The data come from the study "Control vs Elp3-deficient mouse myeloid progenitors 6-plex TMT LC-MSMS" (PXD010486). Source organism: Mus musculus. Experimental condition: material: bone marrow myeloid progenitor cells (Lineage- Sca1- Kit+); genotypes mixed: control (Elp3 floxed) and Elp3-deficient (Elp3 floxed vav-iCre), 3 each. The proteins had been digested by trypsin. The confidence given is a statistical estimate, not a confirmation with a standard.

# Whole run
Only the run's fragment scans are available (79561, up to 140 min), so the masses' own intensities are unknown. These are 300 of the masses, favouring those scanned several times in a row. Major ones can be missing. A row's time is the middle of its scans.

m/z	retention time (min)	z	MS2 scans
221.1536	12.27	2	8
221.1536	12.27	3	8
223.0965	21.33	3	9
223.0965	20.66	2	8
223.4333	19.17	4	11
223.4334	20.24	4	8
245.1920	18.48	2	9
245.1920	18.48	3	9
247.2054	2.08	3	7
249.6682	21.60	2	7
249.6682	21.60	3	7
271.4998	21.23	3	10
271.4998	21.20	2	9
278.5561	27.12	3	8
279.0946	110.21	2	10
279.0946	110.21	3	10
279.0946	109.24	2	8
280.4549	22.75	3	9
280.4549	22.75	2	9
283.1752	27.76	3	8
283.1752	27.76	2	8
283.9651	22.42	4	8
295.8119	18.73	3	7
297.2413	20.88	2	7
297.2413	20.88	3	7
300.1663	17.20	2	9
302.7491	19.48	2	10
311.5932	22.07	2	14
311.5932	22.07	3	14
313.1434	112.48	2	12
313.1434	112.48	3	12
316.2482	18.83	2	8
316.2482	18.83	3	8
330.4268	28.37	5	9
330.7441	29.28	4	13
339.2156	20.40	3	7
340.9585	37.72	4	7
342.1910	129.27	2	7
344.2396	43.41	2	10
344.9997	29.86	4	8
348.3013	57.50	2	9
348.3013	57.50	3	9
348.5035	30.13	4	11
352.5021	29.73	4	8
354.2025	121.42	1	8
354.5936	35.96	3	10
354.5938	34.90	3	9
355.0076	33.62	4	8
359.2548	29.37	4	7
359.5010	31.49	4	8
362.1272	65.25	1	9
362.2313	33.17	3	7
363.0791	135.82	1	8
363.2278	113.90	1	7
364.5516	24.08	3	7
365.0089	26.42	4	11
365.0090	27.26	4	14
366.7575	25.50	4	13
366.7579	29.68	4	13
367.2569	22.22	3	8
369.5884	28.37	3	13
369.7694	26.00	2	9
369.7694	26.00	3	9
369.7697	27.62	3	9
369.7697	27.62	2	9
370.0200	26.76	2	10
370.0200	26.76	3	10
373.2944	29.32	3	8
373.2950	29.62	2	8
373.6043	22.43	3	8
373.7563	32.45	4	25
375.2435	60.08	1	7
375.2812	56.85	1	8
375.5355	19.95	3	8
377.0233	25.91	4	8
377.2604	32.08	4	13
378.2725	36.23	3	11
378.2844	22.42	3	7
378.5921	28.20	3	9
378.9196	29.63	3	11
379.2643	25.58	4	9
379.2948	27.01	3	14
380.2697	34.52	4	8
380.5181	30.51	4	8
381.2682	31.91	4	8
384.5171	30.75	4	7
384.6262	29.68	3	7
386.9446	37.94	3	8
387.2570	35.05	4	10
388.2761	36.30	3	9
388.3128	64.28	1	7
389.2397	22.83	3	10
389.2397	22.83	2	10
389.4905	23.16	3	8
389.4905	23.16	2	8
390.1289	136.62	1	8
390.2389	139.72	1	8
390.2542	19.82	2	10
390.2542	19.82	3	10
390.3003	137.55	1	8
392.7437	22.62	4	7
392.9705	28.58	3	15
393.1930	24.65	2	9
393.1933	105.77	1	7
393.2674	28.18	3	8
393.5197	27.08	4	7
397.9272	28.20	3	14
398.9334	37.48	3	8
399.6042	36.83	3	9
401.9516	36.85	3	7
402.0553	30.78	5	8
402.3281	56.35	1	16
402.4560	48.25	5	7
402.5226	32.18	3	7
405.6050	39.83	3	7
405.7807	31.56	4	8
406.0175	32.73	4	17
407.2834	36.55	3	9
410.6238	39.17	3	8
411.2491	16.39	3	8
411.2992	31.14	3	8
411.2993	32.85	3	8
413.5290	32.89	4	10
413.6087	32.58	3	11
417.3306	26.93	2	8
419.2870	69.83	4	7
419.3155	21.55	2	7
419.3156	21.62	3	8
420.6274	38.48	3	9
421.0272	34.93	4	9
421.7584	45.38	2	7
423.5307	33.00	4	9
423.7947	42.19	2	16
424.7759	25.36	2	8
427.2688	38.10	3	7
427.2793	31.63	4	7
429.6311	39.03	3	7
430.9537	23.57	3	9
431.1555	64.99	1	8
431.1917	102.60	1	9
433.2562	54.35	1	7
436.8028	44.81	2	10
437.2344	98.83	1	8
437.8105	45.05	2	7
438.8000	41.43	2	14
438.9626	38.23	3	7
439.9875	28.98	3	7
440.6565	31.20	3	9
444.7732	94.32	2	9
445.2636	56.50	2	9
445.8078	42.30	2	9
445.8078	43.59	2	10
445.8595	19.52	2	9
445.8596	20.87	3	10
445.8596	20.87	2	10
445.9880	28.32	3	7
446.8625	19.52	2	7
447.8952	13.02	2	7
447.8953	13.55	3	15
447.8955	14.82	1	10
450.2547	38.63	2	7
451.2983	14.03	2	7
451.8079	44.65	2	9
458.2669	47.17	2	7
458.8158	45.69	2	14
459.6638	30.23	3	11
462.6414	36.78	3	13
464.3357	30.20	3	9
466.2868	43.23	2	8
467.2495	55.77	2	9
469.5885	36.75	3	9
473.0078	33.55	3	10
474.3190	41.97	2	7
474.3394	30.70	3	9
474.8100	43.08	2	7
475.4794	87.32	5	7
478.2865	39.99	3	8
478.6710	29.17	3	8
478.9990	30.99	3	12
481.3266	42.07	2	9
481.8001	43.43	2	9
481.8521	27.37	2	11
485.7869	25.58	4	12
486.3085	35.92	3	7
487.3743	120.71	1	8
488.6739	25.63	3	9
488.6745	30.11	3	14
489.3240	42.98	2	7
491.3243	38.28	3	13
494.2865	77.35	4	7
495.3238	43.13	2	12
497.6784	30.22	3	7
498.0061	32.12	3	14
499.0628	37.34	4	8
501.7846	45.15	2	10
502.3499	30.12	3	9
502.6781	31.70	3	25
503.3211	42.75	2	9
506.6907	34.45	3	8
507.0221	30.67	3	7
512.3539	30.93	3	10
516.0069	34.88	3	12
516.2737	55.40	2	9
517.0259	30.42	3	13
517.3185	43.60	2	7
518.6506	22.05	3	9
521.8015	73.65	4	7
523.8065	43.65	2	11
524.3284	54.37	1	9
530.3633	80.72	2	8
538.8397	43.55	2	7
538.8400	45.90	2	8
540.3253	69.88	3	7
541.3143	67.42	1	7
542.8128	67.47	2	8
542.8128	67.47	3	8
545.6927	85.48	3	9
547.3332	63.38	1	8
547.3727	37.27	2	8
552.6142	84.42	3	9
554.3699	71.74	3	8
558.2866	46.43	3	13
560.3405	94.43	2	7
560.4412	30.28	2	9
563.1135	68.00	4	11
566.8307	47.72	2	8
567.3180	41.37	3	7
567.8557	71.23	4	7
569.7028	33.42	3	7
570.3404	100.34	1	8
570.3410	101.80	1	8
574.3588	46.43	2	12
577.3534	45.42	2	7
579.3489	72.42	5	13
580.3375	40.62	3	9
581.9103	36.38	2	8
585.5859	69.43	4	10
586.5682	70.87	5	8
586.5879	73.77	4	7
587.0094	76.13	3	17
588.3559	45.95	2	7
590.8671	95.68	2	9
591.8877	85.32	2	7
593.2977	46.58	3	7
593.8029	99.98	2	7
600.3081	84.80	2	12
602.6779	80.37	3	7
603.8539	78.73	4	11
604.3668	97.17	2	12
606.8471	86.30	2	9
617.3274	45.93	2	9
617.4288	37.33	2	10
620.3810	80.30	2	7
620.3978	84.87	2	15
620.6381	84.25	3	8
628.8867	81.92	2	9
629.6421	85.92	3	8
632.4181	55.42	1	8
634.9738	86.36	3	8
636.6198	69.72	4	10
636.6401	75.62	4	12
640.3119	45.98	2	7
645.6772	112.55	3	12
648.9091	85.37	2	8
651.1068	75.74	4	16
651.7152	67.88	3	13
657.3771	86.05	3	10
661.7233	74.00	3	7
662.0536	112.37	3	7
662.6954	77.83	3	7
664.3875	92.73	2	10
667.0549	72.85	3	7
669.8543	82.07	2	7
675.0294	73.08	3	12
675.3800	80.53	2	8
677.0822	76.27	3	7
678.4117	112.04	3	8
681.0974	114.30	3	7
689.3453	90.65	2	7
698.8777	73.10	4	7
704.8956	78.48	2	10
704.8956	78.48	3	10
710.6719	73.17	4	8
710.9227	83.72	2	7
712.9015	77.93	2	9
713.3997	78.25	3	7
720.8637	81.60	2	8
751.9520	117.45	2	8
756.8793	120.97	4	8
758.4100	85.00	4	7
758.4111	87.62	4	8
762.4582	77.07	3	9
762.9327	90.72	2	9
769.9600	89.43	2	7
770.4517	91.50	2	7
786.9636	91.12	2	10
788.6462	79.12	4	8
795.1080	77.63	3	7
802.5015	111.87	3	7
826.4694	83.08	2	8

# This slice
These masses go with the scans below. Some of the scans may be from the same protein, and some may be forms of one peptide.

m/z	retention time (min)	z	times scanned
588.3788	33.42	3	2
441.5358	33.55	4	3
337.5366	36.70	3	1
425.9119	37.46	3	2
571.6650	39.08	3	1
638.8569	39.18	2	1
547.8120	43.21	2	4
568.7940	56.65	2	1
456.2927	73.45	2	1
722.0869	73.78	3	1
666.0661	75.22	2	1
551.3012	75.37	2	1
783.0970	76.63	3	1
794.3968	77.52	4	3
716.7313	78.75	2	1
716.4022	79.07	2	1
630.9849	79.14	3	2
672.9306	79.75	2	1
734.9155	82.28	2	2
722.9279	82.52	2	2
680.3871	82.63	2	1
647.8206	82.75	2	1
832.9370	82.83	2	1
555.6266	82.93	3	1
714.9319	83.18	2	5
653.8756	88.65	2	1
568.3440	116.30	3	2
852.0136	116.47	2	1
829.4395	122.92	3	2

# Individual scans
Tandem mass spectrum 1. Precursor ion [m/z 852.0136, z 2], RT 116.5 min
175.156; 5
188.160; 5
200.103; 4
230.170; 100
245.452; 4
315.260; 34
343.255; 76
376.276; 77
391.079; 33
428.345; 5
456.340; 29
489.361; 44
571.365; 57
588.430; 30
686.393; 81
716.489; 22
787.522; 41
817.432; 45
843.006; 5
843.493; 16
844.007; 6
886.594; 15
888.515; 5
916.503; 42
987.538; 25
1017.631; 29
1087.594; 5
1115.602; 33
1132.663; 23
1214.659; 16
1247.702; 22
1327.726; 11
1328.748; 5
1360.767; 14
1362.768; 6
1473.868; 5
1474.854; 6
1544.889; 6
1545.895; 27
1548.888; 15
Ions assigned:
mz,ion
200.103,internal AQ
230.170,tag ion
315.260,a1
343.255,b1
376.276,y1
428.345,a2
456.340,b2
489.361,y2
571.365,b3
588.430,y3
686.393,b4
716.489,y4
787.522,y5
817.432,b5
843.006,p-18^2+
843.493,p-17^2+
886.594,y6
916.503,b6
987.538,b7
1017.631,y7
1115.602,b8
1132.663,y8
1214.659,b9
1247.702,y9
1360.767,y10
Leading candidate: (tmt)-LIDDMVAQVLK(tmt)
Estimated confidence: 99%
Other candidates: n/a

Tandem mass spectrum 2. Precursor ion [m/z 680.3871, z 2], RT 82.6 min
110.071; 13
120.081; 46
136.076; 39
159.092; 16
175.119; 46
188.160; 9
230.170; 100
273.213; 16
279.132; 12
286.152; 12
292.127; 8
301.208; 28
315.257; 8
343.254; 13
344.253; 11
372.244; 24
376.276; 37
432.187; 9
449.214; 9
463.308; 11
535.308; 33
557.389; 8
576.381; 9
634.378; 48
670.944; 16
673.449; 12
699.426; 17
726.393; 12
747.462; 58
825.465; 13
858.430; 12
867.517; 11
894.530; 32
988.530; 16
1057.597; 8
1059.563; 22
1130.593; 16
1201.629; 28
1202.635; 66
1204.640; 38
Ions assigned:
mz,ion
120.081,imm. F
136.076,imm. Y
175.119,y1
230.170,tag ion
273.213,a1
286.152,y2-17
292.127,internal YQ
301.208,b1
344.253,a2
372.244,b2
449.214,y3-17
535.308,b3
634.378,b4
726.393,y5
747.462,b5
825.465,y6
894.530,b6
988.530,y7
1057.597,b7
1059.563,y8
Leading candidate: (tmt)-AAYVLFYQR
Estimated confidence: 99%
Other candidates: n/a

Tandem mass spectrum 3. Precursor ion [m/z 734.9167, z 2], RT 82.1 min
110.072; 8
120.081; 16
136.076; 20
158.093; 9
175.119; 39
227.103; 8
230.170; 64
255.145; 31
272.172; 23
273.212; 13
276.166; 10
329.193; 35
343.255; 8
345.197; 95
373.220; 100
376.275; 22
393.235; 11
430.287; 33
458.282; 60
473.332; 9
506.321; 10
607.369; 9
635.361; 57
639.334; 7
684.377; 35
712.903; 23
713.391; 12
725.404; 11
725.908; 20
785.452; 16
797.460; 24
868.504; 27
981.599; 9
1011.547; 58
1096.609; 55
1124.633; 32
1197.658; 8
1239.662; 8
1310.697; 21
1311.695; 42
Ions assigned:
mz,ion
158.093,y1-17
175.119,y1
227.103,internal PE
230.170,tag ion
255.145,y2-17
272.172,y2
345.197,b1
373.220,y3
430.287,a2
458.282,b2
639.334,internal PELALD
684.377,b4
725.908,p-18^2+
785.452,y7
797.460,b5
868.504,b6
1011.547,y9
1096.609,b8
1124.633,y10
1197.658,b9
Leading candidate: (tmt)-DLPELALDTPR
Estimated confidence: 99%
Other candidates: n/a

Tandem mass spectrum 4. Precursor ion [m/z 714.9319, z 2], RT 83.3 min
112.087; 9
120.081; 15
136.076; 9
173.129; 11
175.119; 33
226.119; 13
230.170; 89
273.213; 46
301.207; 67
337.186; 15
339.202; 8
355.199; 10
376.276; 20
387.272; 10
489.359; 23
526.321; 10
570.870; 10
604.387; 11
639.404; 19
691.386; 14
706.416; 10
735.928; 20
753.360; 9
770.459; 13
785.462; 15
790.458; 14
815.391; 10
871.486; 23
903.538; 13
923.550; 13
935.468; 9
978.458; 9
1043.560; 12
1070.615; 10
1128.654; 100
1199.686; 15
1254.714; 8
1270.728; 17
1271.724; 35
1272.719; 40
Ions assigned:
mz,ion
112.087,imm. R-17
120.081,imm. F
175.119,y1
226.119,internal PQ
230.170,tag ion
273.213,a1
301.207,b1
339.202,internal PQL
526.321,b3
639.404,b4
691.386,y6
706.416,p-17^2+
790.458,y7
903.538,y8
923.550,b7
1070.615,b8
1128.654,y10
Leading candidate: (tmt)-APQLVGQFIAR
Estimated confidence: 99%
Other candidates: n/a

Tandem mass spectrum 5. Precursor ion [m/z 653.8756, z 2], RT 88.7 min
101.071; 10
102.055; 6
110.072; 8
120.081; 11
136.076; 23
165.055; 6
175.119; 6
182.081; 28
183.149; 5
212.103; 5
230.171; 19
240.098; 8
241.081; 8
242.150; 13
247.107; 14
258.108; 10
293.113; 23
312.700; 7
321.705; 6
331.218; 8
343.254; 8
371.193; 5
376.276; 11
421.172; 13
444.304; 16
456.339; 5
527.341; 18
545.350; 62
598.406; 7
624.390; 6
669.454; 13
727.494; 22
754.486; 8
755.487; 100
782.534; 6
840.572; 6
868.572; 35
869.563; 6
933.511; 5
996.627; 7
Ions assigned:
mz,ion
101.071,imm. Q
102.055,imm. E
136.076,imm. Y
182.081,y1
230.171,tag ion
240.098,internal QE-18
242.150,internal IQ
258.108,internal QE
293.113,y2-18
331.218,b1
371.193,internal IQE
421.172,y3-18
444.304,b2
527.341,b3-18
545.350,b3
624.390,b4-18
727.494,a5
755.487,b5
840.572,a6
868.572,b6
996.627,b7
Leading candidate: (tmt)-TLTPIIQEY
Estimated confidence: 99%
Other candidates: n/a

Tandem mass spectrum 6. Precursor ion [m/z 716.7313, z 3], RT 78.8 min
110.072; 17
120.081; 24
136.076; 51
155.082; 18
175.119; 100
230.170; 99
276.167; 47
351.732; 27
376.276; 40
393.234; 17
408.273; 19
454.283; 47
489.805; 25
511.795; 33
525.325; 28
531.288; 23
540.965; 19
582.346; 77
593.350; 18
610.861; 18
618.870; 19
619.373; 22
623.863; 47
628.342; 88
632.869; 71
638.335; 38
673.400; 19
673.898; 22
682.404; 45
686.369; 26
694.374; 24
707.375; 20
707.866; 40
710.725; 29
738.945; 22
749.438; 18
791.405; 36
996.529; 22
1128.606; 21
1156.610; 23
Ions assigned:
mz,ion
120.081,imm. F
136.076,imm. Y
175.119,y1
230.170,tag ion
393.234,b1
454.283,y5^2+
511.795,y6^2+
593.350,b3
710.725,p-18^3+
749.438,b5
Leading candidate: (tmt)-YISVGYVDN(deam)K(tmt)EFVR
Estimated confidence: 70%
Other candidates: none of these [30%]

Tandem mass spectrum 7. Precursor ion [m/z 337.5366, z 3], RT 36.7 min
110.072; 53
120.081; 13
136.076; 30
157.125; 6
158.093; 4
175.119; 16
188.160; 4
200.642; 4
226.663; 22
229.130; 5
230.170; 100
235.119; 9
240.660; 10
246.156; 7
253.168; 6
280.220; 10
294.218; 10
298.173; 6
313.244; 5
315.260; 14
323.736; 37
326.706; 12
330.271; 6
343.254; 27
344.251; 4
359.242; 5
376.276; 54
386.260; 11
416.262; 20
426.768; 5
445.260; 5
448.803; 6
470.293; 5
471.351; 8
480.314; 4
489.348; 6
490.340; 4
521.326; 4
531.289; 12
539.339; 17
Ions assigned:
mz,ion
110.072,imm. H
158.093,y1-17
175.119,y1
229.130,y2-17
230.170,tag ion
240.660,b2^2+
246.156,y2
298.173,b3^2+
315.260,a1
343.254,b1
359.242,y3
416.262,y4
480.314,b2
531.289,y5
Leading candidate: (tmt)-IHDGLAR
Estimated confidence: 99%
Other candidates: n/a

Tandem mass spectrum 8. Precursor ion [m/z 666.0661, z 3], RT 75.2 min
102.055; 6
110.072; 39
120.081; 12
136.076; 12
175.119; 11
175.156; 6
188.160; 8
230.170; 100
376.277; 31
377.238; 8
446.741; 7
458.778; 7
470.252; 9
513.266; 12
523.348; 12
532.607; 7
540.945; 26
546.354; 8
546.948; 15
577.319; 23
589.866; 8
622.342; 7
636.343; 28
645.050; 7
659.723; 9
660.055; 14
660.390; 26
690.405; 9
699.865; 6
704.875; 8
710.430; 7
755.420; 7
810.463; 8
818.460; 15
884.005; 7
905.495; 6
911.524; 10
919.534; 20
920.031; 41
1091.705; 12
Ions assigned:
mz,ion
102.055,imm. E
120.081,imm. F
230.170,tag ion
376.277,y1
377.238,b1
523.348,y2
546.354,y5^2+
577.319,b3
589.866,y6^2+
660.055,p-18^3+
660.390,p-17^3+
690.405,b4
710.430,y8^2+
818.460,b5
905.495,b6
1091.705,y5
Leading candidate: (tmt)-FAELQSPNK(tmt)FK(tmt)
Estimated confidence: 99%
Other candidates: n/a

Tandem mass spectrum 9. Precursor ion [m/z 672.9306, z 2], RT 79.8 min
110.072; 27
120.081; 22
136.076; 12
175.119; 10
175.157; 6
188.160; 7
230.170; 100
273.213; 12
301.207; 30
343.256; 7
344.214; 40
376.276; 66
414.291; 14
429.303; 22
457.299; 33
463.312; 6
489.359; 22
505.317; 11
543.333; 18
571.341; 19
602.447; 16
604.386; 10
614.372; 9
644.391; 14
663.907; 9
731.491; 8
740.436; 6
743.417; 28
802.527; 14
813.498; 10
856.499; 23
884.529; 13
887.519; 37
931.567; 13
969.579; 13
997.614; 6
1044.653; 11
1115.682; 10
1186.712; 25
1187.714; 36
Ions assigned:
mz,ion
230.170,tag ion
273.213,a1
301.207,b1
376.276,y1
414.291,b2
489.359,y2
543.333,b3
602.447,y3
614.372,b4
731.491,y4
743.417,b5
802.527,y5
856.499,b6
931.567,y6
969.579,b7
1044.653,y7
Leading candidate: (tmt)-AIQ(deam)AELLK(tmt)
Estimated confidence: 99%
Other candidates: n/a

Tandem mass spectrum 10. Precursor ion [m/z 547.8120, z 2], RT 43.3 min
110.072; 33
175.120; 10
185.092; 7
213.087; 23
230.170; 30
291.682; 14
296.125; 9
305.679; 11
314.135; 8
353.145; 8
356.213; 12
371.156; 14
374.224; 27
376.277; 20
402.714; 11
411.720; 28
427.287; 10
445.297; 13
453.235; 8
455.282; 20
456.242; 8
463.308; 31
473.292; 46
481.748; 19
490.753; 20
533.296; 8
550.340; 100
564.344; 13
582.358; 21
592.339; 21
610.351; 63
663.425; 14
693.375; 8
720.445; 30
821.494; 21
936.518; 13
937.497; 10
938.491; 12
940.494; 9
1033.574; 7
Ions assigned:
mz,ion
175.120,y1
230.170,tag ion
693.375,b4
Leading candidate: (tmt)-QTFSVQR
Estimated confidence: 90%
Other candidates: n/a

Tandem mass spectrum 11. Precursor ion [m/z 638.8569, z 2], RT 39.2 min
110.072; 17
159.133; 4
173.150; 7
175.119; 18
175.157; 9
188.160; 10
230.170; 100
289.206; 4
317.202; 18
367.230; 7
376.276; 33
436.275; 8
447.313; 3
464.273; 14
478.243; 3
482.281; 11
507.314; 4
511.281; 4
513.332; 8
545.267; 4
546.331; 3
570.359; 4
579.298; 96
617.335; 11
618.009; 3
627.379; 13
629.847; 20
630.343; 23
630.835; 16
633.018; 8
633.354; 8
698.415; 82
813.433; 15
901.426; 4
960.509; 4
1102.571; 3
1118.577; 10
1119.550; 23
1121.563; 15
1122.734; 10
Ions assigned:
mz,ion
110.072,imm. H
230.170,tag ion
289.206,a1
317.202,b1
376.276,y1
436.275,a2
464.273,b2
513.332,y2
570.359,y3
579.298,b3
627.379,y4
629.847,p-18^2+
630.343,p-17^2+
698.415,y5
813.433,y6
901.426,b7
960.509,y7
Leading candidate: (tmt)-SFN(deam)AGGHK(tmt)
Estimated confidence: 99%
Other candidates: n/a

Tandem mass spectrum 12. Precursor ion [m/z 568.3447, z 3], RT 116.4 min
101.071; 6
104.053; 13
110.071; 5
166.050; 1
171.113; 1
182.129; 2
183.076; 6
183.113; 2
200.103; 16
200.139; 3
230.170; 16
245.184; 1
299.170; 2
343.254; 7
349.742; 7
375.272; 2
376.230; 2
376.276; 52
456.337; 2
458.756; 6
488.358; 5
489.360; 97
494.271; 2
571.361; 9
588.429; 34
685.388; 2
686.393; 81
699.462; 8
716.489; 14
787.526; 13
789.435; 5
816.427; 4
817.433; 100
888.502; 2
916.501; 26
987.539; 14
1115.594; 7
Same neutral mass as scan 1, in a different charge state and at about the same time. The peaks in common include that scan's b6, b7, b8, y1, y2, y3, y4 and y5.
Ions assigned:
mz,ion
101.071,imm. Q
104.053,imm. M
171.113,internal VA
200.103,internal AQ
230.170,tag ion
245.184,y2^2+
299.170,internal VAQ
343.254,b1
376.276,y1
456.337,b2
489.360,y2
571.361,b3
588.429,y3
686.393,b4
699.462,y4-17
716.489,y4
787.526,y5
789.435,a5
817.433,b5
888.502,a6
916.501,b6
987.539,b7
1115.594,b8
Leading candidate: (tmt)-LIDDMVAQVLK(tmt)
Estimated confidence: 99%
Other candidates: n/a

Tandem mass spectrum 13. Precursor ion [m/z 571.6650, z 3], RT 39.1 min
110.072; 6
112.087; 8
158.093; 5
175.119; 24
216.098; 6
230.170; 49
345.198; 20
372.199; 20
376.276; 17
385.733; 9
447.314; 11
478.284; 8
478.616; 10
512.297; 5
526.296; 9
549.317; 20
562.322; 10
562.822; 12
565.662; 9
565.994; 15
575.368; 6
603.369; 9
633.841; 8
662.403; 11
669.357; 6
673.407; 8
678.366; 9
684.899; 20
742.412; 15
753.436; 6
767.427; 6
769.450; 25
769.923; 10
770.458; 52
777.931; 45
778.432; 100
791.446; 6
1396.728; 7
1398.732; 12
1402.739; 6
Ions assigned:
mz,ion
230.170,tag ion
345.198,b1
376.276,y1
447.314,y2
526.296,b5^2+
565.662,p-18^3+
565.994,p-17^3+
575.368,y3
603.369,y7^2+
633.841,b7^2+
662.403,y4
669.357,b8^2+
684.899,y8^2+
791.446,y5
Leading candidate: (tmt)-DYGK(tmt)ESQAK(tmt)
Estimated confidence: 99%
Other candidates: n/a

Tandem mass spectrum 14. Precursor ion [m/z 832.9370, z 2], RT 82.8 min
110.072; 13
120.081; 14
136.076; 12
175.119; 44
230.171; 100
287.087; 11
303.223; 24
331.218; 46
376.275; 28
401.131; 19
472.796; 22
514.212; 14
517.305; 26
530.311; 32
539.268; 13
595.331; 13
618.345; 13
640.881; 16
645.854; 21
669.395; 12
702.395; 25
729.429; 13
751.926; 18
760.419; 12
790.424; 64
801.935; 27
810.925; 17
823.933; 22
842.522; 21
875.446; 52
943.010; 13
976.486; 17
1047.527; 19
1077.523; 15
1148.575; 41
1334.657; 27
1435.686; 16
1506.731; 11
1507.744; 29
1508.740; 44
Ions assigned:
mz,ion
175.119,y1
230.171,tag ion
303.223,a1
331.218,b1
618.345,b3
760.419,b5
790.424,y7
823.933,p-18^2+
875.446,b6
976.486,y9
1047.527,y10
1077.523,b8
1334.657,y12
Leading candidate: (tmt)-TWTAADMAAQITR
Estimated confidence: 99%
Other candidates: n/a

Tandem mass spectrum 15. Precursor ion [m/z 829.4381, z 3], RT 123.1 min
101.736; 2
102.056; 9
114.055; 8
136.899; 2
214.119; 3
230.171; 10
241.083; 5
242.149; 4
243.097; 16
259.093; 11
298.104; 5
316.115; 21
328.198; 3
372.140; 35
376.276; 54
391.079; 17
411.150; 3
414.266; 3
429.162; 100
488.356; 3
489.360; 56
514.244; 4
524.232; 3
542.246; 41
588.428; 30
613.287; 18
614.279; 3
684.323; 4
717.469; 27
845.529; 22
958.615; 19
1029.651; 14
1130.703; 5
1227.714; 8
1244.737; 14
Ions assigned:
mz,ion
102.056,imm. E
114.055,b1
214.119,internal VN
230.171,tag ion
241.083,internal EE-18
242.149,internal LQ
243.097,b2
259.093,internal EE
298.104,internal EEG-18
316.115,internal EEG
372.140,b3
376.276,y1
411.150,b4-18
414.266,y5-18^2+
429.162,b4
489.360,y2
524.232,b5-18
542.246,b5
588.428,y3
613.287,b6
684.323,b7
717.469,y4
845.529,y5
958.615,y6
1029.651,y7
1130.703,y8
1227.714,y9-17
1244.737,y9
Leading candidate: (ac)-AEEGIAAGGVMDVNTALQEVLK(tmt)
Estimated confidence: 99%
Other candidates: n/a

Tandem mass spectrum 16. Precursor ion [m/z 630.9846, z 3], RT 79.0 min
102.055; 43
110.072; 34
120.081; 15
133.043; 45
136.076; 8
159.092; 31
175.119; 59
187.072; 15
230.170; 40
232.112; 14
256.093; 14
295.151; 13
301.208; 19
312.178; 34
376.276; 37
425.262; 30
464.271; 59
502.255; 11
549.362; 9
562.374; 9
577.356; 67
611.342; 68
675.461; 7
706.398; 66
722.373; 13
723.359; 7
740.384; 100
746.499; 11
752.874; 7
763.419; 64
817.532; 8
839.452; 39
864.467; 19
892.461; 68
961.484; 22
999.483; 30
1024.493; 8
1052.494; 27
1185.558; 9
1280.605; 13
Ions assigned:
mz,ion
102.055,imm. E
110.072,imm. H
133.043,imm. C(cam)
136.076,imm. Y
159.092,imm. W
175.119,y1
187.072,internal EG
230.170,tag ion
295.151,y2-17
301.208,b1
312.178,y2
425.262,y3
464.271,b2
549.362,a3
577.356,b3
611.342,y4
706.398,b4
722.373,y5-18
723.359,y5-17
740.384,y5
763.419,b5
839.452,y6
864.467,a6
892.461,b6
999.483,y7
1024.493,a7
1052.494,b7
1185.558,y9
1280.605,b9
Leading candidate: (tmt)-AYLEGEC(cam)VEWLHR
Estimated confidence: 99%
Other candidates: n/a

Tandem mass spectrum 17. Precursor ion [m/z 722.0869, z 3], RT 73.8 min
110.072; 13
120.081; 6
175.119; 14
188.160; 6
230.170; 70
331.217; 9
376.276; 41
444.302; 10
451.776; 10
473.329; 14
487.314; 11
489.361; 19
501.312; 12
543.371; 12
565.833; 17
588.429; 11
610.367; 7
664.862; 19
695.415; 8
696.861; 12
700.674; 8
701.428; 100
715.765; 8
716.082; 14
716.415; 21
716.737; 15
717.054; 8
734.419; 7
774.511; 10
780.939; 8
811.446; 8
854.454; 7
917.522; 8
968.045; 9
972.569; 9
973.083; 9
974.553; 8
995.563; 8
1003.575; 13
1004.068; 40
Ions assigned:
mz,ion
230.170,tag ion
331.217,b1
376.276,y1
444.302,b2
543.371,b3
610.367,y6^2+
716.082,p-18^3+
716.415,b8^2+
780.939,b9^2+
811.446,y9^2+
917.522,y11^2+
Leading candidate: (tmt)-TLVWSEK(tmt)EQ(deam)VEK(tmt)
Estimated confidence: 98%
Other candidates: n/a

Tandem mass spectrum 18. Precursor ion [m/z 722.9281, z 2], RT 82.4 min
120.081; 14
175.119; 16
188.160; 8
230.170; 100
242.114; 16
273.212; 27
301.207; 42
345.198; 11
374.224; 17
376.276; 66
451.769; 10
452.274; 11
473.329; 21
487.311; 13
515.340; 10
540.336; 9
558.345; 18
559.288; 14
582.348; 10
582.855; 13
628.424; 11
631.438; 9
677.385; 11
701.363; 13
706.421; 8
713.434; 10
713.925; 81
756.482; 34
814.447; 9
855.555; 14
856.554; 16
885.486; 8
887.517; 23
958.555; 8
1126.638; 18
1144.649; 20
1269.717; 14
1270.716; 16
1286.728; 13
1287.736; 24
Ions assigned:
mz,ion
120.081,imm. F
175.119,y1
230.170,tag ion
273.212,a1
301.207,b1
452.274,y8^2+
713.925,p-18^2+
1144.649,y10
Leading candidate: (tmt)-AP(ox)QLVGQFIAR
Estimated confidence: 25%
Other candidates: none of these [75%]

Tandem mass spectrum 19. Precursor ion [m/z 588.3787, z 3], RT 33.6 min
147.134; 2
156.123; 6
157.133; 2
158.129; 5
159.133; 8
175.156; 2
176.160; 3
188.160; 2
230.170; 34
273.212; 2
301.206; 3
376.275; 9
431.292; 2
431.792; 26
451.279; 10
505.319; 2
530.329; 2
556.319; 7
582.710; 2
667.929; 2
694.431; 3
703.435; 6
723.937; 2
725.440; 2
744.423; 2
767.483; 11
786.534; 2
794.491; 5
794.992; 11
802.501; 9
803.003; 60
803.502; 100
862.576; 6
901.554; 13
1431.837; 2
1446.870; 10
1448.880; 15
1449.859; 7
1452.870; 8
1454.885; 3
Ions assigned:
mz,ion
230.170,tag ion
273.212,a1
301.206,b1
376.275,y1
431.792,y3^2+
451.279,b4^2+
505.319,y2
582.710,p-17^3+
667.929,y5^2+
694.431,b6^2+
786.534,b3
862.576,y3
901.554,b4
Leading candidate: (tmt)-AQK(tmt)DK(tmt)EK(tmt)
Estimated confidence: 99%
Other candidates: n/a

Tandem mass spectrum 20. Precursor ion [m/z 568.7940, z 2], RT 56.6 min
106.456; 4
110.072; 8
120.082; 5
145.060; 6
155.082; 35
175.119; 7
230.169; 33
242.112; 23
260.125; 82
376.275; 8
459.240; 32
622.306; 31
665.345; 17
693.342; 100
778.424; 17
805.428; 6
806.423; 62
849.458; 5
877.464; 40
Ions assigned:
mz,ion
145.060,y2-18
155.082,internal PG
230.169,tag ion
242.112,y3-18
260.125,y3
459.240,b3
622.306,b4
665.345,a5
693.342,b5
806.423,b6
877.464,b7
Leading candidate: (tmt)-GGDYALAPGS
Estimated confidence: 99%
Other candidates: n/a

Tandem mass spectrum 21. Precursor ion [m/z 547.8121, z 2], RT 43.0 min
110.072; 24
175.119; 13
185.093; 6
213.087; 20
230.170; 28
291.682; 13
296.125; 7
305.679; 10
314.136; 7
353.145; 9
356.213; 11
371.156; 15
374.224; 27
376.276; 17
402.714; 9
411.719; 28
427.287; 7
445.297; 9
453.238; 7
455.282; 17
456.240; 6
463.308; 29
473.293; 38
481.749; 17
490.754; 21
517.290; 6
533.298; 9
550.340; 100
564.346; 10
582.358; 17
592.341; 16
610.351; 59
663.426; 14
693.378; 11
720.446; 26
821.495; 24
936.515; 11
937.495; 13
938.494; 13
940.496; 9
Ions assigned:
mz,ion
175.119,y1
230.170,tag ion
693.378,b4
Leading candidate: (tmt)-QTFSVQR
Estimated confidence: 90%
Other candidates: n/a

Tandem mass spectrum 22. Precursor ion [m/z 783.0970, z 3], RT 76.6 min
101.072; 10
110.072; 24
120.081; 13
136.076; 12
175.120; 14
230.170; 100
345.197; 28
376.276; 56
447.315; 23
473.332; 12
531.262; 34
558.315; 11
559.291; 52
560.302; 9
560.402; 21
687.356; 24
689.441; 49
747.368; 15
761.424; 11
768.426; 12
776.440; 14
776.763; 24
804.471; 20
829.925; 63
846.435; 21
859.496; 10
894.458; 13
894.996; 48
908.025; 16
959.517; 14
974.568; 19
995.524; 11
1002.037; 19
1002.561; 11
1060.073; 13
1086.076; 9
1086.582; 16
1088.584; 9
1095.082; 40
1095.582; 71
Ions assigned:
mz,ion
101.072,imm. Q
230.170,tag ion
376.276,y1
447.315,y2
560.402,y3
689.441,y4
829.925,b12^2+
859.496,b6
894.458,b13^2+
995.524,y15^2+
Leading candidate: (tmt)-QAAVLM(ox)EQ(deam)ERQQEIAK(tmt)
Estimated confidence: 25%
Other candidates: (tmt)-QAAVLM(ox)EQERQQ(deam)EIAK(tmt) [20%]; (tmt)-QAAVLM(ox)EQERQ(deam)QEIAK(tmt) [10%]; none of these [45%]

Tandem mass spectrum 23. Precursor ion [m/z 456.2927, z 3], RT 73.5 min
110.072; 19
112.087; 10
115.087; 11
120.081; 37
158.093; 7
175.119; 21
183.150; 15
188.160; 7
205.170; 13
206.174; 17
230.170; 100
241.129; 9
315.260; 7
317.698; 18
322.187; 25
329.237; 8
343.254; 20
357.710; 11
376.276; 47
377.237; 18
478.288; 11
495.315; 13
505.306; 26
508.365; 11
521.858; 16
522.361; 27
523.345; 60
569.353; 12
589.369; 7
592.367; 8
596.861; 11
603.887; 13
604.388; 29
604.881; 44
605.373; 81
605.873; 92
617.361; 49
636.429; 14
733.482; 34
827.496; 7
Ions assigned:
mz,ion
112.087,imm. R-17
120.081,imm. F
230.170,tag ion
317.698,b3^2+
357.710,b4-17^2+
376.276,y1
377.237,b1
478.288,b2
523.345,y2
617.361,b3-17
636.429,y3
733.482,y4
827.496,b5-17
Leading candidate: (tmt)-FTRPLFK(tmt)
Estimated confidence: 99%
Other candidates: n/a

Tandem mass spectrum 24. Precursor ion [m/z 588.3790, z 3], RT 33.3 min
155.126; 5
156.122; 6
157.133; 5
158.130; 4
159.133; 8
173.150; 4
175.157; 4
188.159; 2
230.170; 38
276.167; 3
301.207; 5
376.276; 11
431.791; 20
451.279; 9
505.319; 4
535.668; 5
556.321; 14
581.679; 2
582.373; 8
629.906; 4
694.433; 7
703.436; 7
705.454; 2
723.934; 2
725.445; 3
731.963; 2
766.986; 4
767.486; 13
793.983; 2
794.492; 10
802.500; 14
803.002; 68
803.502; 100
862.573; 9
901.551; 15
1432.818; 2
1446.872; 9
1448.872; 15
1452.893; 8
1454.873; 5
Same precursor as scan 19 and at about the same time. Recurring here: that scan's b1, b4, b4^2+, b6^2+, y1, y2, y3 and y3^2+.
Ions assigned:
mz,ion
230.170,tag ion
301.207,b1
376.276,y1
431.791,y3^2+
451.279,b4^2+
505.319,y2
582.373,p-18^3+
629.906,b5^2+
694.433,b6^2+
731.963,y6^2+
862.573,y3
901.551,b4
Leading candidate: (tmt)-AQK(tmt)DK(tmt)EK(tmt)
Estimated confidence: 95%
Other candidates: n/a

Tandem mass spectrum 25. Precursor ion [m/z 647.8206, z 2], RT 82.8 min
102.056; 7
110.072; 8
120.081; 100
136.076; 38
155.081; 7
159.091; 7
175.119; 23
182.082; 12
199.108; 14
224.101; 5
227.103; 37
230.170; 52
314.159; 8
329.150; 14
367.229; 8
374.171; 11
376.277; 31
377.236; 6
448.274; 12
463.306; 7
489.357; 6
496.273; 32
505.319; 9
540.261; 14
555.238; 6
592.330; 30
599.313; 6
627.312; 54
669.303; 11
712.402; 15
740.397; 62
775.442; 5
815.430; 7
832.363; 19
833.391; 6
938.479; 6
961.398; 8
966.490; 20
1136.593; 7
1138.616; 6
Ions assigned:
mz,ion
102.056,imm. E
110.072,imm. H
120.081,imm. F
136.076,imm. Y
182.082,y1
199.108,internal PE-28
227.103,internal PE
230.170,tag ion
329.150,y2
367.229,b1
374.171,internal PEF
496.273,b2
599.313,a3
627.312,b3
712.402,a4
740.397,b4
966.490,b6
Leading candidate: (tmt)-HEMLPEFY
Estimated confidence: 99%
Other candidates: n/a

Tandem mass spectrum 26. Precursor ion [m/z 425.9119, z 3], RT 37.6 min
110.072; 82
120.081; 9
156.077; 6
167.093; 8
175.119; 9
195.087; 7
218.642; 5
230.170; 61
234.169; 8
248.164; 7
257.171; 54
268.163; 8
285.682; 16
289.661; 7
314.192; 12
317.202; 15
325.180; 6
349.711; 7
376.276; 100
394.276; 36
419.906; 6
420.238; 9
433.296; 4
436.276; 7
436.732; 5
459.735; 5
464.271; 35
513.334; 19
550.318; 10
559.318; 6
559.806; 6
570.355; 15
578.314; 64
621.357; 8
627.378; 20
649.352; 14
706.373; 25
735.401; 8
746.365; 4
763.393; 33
Relative to scan 11, this peptide measures about 0.99 Da lighter. The peaks in common include scan 11's b1, b2, y1, y2, y3 and y4. Shifted by that mass: that scan's b3 to 578.314.
Ions assigned:
mz,ion
110.072,imm. H
120.081,imm. F
167.093,internal GH-28
195.087,internal GH
230.170,tag ion
257.171,y2^2+
285.682,y3^2+
314.192,y4^2+
317.202,b1
349.711,y5^2+
376.276,y1
419.906,p-18^3+
420.238,p-17^3+
436.276,a2
464.271,b2
513.334,y2
550.318,a3
570.355,y3
578.314,b3
621.357,a4
627.378,y4
649.352,b4
706.373,b5
735.401,a6
746.365,b6-17
763.393,b6
Leading candidate: (tmt)-SFNAGGHK(tmt)
Estimated confidence: 99%
Other candidates: n/a

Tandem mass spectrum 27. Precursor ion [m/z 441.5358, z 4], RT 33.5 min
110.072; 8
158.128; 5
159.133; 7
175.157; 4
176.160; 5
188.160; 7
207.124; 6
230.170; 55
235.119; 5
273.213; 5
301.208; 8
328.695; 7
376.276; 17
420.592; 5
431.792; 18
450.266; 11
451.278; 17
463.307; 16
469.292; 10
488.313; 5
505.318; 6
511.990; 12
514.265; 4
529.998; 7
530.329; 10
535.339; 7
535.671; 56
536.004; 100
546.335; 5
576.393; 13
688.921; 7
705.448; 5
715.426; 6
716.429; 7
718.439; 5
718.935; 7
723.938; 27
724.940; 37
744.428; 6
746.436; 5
The same neutral mass as scan 19, at another charge and at about the same time. The peaks in common include that scan's b1, b4^2+, y1, y2 and y3^2+.
Ions assigned:
mz,ion
230.170,tag ion
273.213,a1
301.208,b1
376.276,y1
431.792,y3^2+
451.278,b4^2+
488.313,y6^3+
505.318,y2
Leading candidate: (tmt)-AQK(tmt)DK(tmt)EK(tmt)
Estimated confidence: 90%
Other candidates: n/a

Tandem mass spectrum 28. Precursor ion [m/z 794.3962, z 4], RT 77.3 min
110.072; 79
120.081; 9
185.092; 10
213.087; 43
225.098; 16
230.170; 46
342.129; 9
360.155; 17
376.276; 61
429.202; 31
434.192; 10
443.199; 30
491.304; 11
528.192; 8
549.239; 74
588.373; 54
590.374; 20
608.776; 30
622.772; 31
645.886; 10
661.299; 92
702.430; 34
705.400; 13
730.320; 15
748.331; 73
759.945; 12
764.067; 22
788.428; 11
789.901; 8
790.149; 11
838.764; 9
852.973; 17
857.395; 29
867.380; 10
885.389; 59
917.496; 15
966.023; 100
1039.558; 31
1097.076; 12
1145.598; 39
Ions assigned:
mz,ion
110.072,imm. H
120.081,imm. F
185.092,internal PD-28
213.087,internal PD
225.098,internal SH
230.170,tag ion
342.129,internal PED
360.155,internal PDF
376.276,y1
434.192,b7-18^2+
443.199,b7^2+
491.304,y2
528.192,internal PEDAD
549.239,b9^2+
588.373,y6^2+
590.374,y3
622.772,b10^2+
645.886,y7^2+
661.299,b5
702.430,y8^2+
705.400,y4
730.320,b6-18
748.331,b6
759.945,y9^2+
764.067,y16^3+
789.901,p-18^4+
790.149,p-18^4+ M+1
838.764,y18^3+
852.973,y11^2+
857.395,a7
867.380,b7-18
885.389,b7
917.496,y12^2+
966.023,y13^2+
1039.558,y14^2+
1097.076,y15^2+
1145.598,y16^2+
Leading candidate: (tmt)-DGSGDSHPDFPEDADIDLK(tmt)DVDK(tmt)
Estimated confidence: 99%
Other candidates: n/a

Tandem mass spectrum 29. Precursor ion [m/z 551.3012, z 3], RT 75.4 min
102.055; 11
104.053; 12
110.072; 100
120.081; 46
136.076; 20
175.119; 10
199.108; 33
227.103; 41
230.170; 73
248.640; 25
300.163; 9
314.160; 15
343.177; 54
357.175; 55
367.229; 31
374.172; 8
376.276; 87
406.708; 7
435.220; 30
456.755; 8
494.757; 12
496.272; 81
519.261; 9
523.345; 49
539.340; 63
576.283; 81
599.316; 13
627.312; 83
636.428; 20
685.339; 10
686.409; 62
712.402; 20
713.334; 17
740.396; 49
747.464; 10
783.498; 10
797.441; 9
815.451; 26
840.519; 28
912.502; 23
Relative to scan 25, the neutral mass is about 357.26 Da heavier. Shared peaks include scan 25's b1, b2, b3 and b4. Moved by the same mass: that scan's y1 to 539.340 (y2 here), y2 to 686.409 (y3 here).
Ions assigned:
mz,ion
102.055,imm. E
104.053,imm. M
110.072,imm. H
120.081,imm. F
136.076,imm. Y
199.108,internal PE-28
227.103,internal PE
230.170,tag ion
248.640,b2^2+
314.160,b3^2+
367.229,b1
374.172,internal EML
376.276,y1
456.755,y5^2+
496.272,b2
539.340,y2
599.316,a3
627.312,b3
686.409,y3
712.402,a4
740.396,b4
797.441,y4-18
815.451,y4
912.502,y5
Leading candidate: (tmt)-HEMLPEFYK(tmt)
Estimated confidence: 99%
Other candidates: n/a

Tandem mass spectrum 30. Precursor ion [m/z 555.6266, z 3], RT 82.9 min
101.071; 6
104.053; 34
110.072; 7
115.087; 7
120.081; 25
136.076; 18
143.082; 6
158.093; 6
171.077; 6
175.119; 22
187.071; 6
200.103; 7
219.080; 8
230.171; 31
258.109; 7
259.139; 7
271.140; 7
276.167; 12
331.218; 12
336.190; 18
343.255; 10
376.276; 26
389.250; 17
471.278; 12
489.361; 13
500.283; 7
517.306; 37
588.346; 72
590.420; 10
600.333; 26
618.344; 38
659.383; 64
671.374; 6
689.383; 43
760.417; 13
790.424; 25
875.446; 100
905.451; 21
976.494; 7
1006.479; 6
The same neutral mass as scan 14, at another charge and at about the same time. The peaks in common include scan 14's b1, b3, b5, b6, y1, y7 and y9.
Ions assigned:
mz,ion
101.071,imm. Q
104.053,imm. M
115.087,internal AA-28
143.082,internal AA
158.093,y1-17
175.119,y1
187.071,internal AD
200.103,internal AQ
230.171,tag ion
258.109,internal AAD
259.139,y2-17
271.140,internal AAQ
276.167,y2
331.218,b1
389.250,y3
500.283,y4-17
588.346,y5
600.333,b3-18
618.344,b3
659.383,y6
671.374,b4-18
689.383,b4
760.417,b5
790.424,y7
875.446,b6
905.451,y8
976.494,y9
1006.479,b7
Leading candidate: (tmt)-TWTAADMAAQITR
Estimated confidence: 99%
Other candidates: n/a

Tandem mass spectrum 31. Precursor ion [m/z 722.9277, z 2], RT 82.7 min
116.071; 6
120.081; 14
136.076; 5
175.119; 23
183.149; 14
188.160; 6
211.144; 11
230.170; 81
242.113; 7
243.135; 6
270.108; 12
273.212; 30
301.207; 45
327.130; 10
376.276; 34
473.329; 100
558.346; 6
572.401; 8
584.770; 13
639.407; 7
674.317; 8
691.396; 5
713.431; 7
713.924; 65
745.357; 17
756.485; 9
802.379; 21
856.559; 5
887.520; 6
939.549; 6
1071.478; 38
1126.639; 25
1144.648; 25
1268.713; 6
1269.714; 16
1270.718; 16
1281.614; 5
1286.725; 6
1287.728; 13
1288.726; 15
Ions assigned:
mz,ion
120.081,imm. F
175.119,y1
230.170,tag ion
273.212,a1
301.207,b1
691.396,y6
713.924,p-18^2+
939.549,b7
1144.648,y10
Leading candidate: (tmt)-AP(ox)QLVGQFIAR
Estimated confidence: 25%
Other candidates: none of these [75%]

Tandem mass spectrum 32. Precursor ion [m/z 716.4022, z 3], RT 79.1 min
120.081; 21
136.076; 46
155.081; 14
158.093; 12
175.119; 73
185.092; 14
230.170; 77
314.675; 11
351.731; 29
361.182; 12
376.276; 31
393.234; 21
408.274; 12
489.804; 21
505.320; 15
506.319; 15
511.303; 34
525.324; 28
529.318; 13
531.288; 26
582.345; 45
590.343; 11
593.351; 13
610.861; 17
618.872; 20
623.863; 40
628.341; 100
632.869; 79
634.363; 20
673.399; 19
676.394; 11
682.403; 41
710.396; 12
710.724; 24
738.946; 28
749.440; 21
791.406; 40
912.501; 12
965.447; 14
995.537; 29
Ions assigned:
mz,ion
120.081,imm. F
136.076,imm. Y
158.093,y1-17
175.119,y1
230.170,tag ion
393.234,b1
506.319,b2
511.303,y6^2+
593.351,b3
710.396,p-18^3+
710.724,p-17^3+
749.440,b5
912.501,b6
Leading candidate: (tmt)-YISVGYVDNK(tmt)EFVR
Estimated confidence: 99%
Other candidates: n/a

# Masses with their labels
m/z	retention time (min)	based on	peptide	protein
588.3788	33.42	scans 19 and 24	(tmt)-AQK(tmt)DK(tmt)EK(tmt)	Ppid
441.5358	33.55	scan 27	(tmt)-AQK(tmt)DK(tmt)EK(tmt)	Ppid
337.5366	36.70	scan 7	(tmt)-IHDGLAR	Rps12
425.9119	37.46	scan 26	(tmt)-SFNAGGHK(tmt)	Vdac2
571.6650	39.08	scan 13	(tmt)-DYGK(tmt)ESQAK(tmt)	Rps12
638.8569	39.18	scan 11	(tmt)-SFN(deam)AGGHK(tmt)	Vdac2
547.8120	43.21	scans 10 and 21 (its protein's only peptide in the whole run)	(tmt)-QTFSVQR	Elane (rests on one peptide)
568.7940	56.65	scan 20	(tmt)-GGDYALAPGS	H2-D1 (or a close relative)
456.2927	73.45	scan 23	(tmt)-FTRPLFK(tmt)	Lta4h
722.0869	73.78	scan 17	(tmt)-TLVWSEK(tmt)EQ(deam)VEK(tmt)	Lta4h
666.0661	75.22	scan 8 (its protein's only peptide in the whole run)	(tmt)-FAELQSPNK(tmt)FK(tmt)	Cndp2 (rests on one peptide)
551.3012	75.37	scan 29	(tmt)-HEMLPEFYK(tmt)	Cand1
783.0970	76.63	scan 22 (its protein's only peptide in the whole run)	(tmt)-QAAVLM(ox)EQ(deam)ERQQEIAK(tmt) (only a guess)	Sf3b2, if the peptide is right (rests on one peptide)
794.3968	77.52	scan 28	(tmt)-DGSGDSHPDFPEDADIDLK(tmt)DVDK(tmt)	Ppid
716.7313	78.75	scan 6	(tmt)-YISVGYVDN(deam)K(tmt)EFVR (uncertain)	H2-D1 (or a close relative), if the peptide is right
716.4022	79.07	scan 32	(tmt)-YISVGYVDNK(tmt)EFVR	H2-D1 (or a close relative)
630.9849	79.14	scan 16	(tmt)-AYLEGEC(cam)VEWLHR	H2-D1 (or a close relative)
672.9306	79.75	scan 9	(tmt)-AIQ(deam)AELLK(tmt)	Ppid
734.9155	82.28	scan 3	(tmt)-DLPELALDTPR	Pdcd4
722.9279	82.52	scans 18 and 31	(tmt)-AP(ox)QLVGQFIAR (only a guess)	Pdcd4, if the peptide is right
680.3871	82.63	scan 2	(tmt)-AAYVLFYQR	Usp15 (or a close relative)
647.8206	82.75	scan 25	(tmt)-HEMLPEFY	Cand1
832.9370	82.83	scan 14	(tmt)-TWTAADMAAQITR	H2-D1 (or a close relative)
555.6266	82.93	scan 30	(tmt)-TWTAADMAAQITR	H2-D1 (or a close relative)
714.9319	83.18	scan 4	(tmt)-APQLVGQFIAR	Pdcd4
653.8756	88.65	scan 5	(tmt)-TLTPIIQEY	Pdcd4
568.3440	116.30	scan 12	(tmt)-LIDDMVAQVLK(tmt)	Idh2
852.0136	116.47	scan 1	(tmt)-LIDDMVAQVLK(tmt)	Idh2
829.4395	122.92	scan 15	(ac)-AEEGIAAGGVMDVNTALQEVLK(tmt)	Rps12

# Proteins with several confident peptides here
- Scans 3, 4 and 5: 3 peptides of Programmed cell death protein 4 (Pdcd4, Q61823). These scans cover residues 167-175 and 246-267 of its 469 residues. Scans 18 and 31 may belong here too.
- Scans 7, 13 and 15: 3 peptides of Small ribosomal subunit protein eS12 (Rps12, P63323). These scans cover residues 2-23, 27-33 and 113-121 of its 132 residues.
- Scans 9, 19, 24, 27 and 28: 3 peptides of Peptidyl-prolyl cis-trans isomerase D (Ppid, Q9CR16). These scans cover residues 196-218, 342-349 and 356-362 of its 370 residues.
- Scans 14, 16, 20, 30 and 32: 4 peptides of H-2 class I histocompatibility antigen, D-B alpha chain (H2-D1, P01899). These scans cover residues 46-59, 156-168, 182-194 and 341-350 of its 362 residues. Each could also come from a close relative. Scan 6 may belong here too.
- Scans 17 and 23: 2 peptides of Leukotriene A-4 hydrolase (Lta4h, P24527). These scans cover residues 219-230 and 567-573 of its 611 residues.
- Scans 25 and 29: 2 peptides of Cullin-associated NEDD8-dissociated protein 1 (Cand1, Q6ZQ38). These scans cover residues 365-373 of its 1230 residues.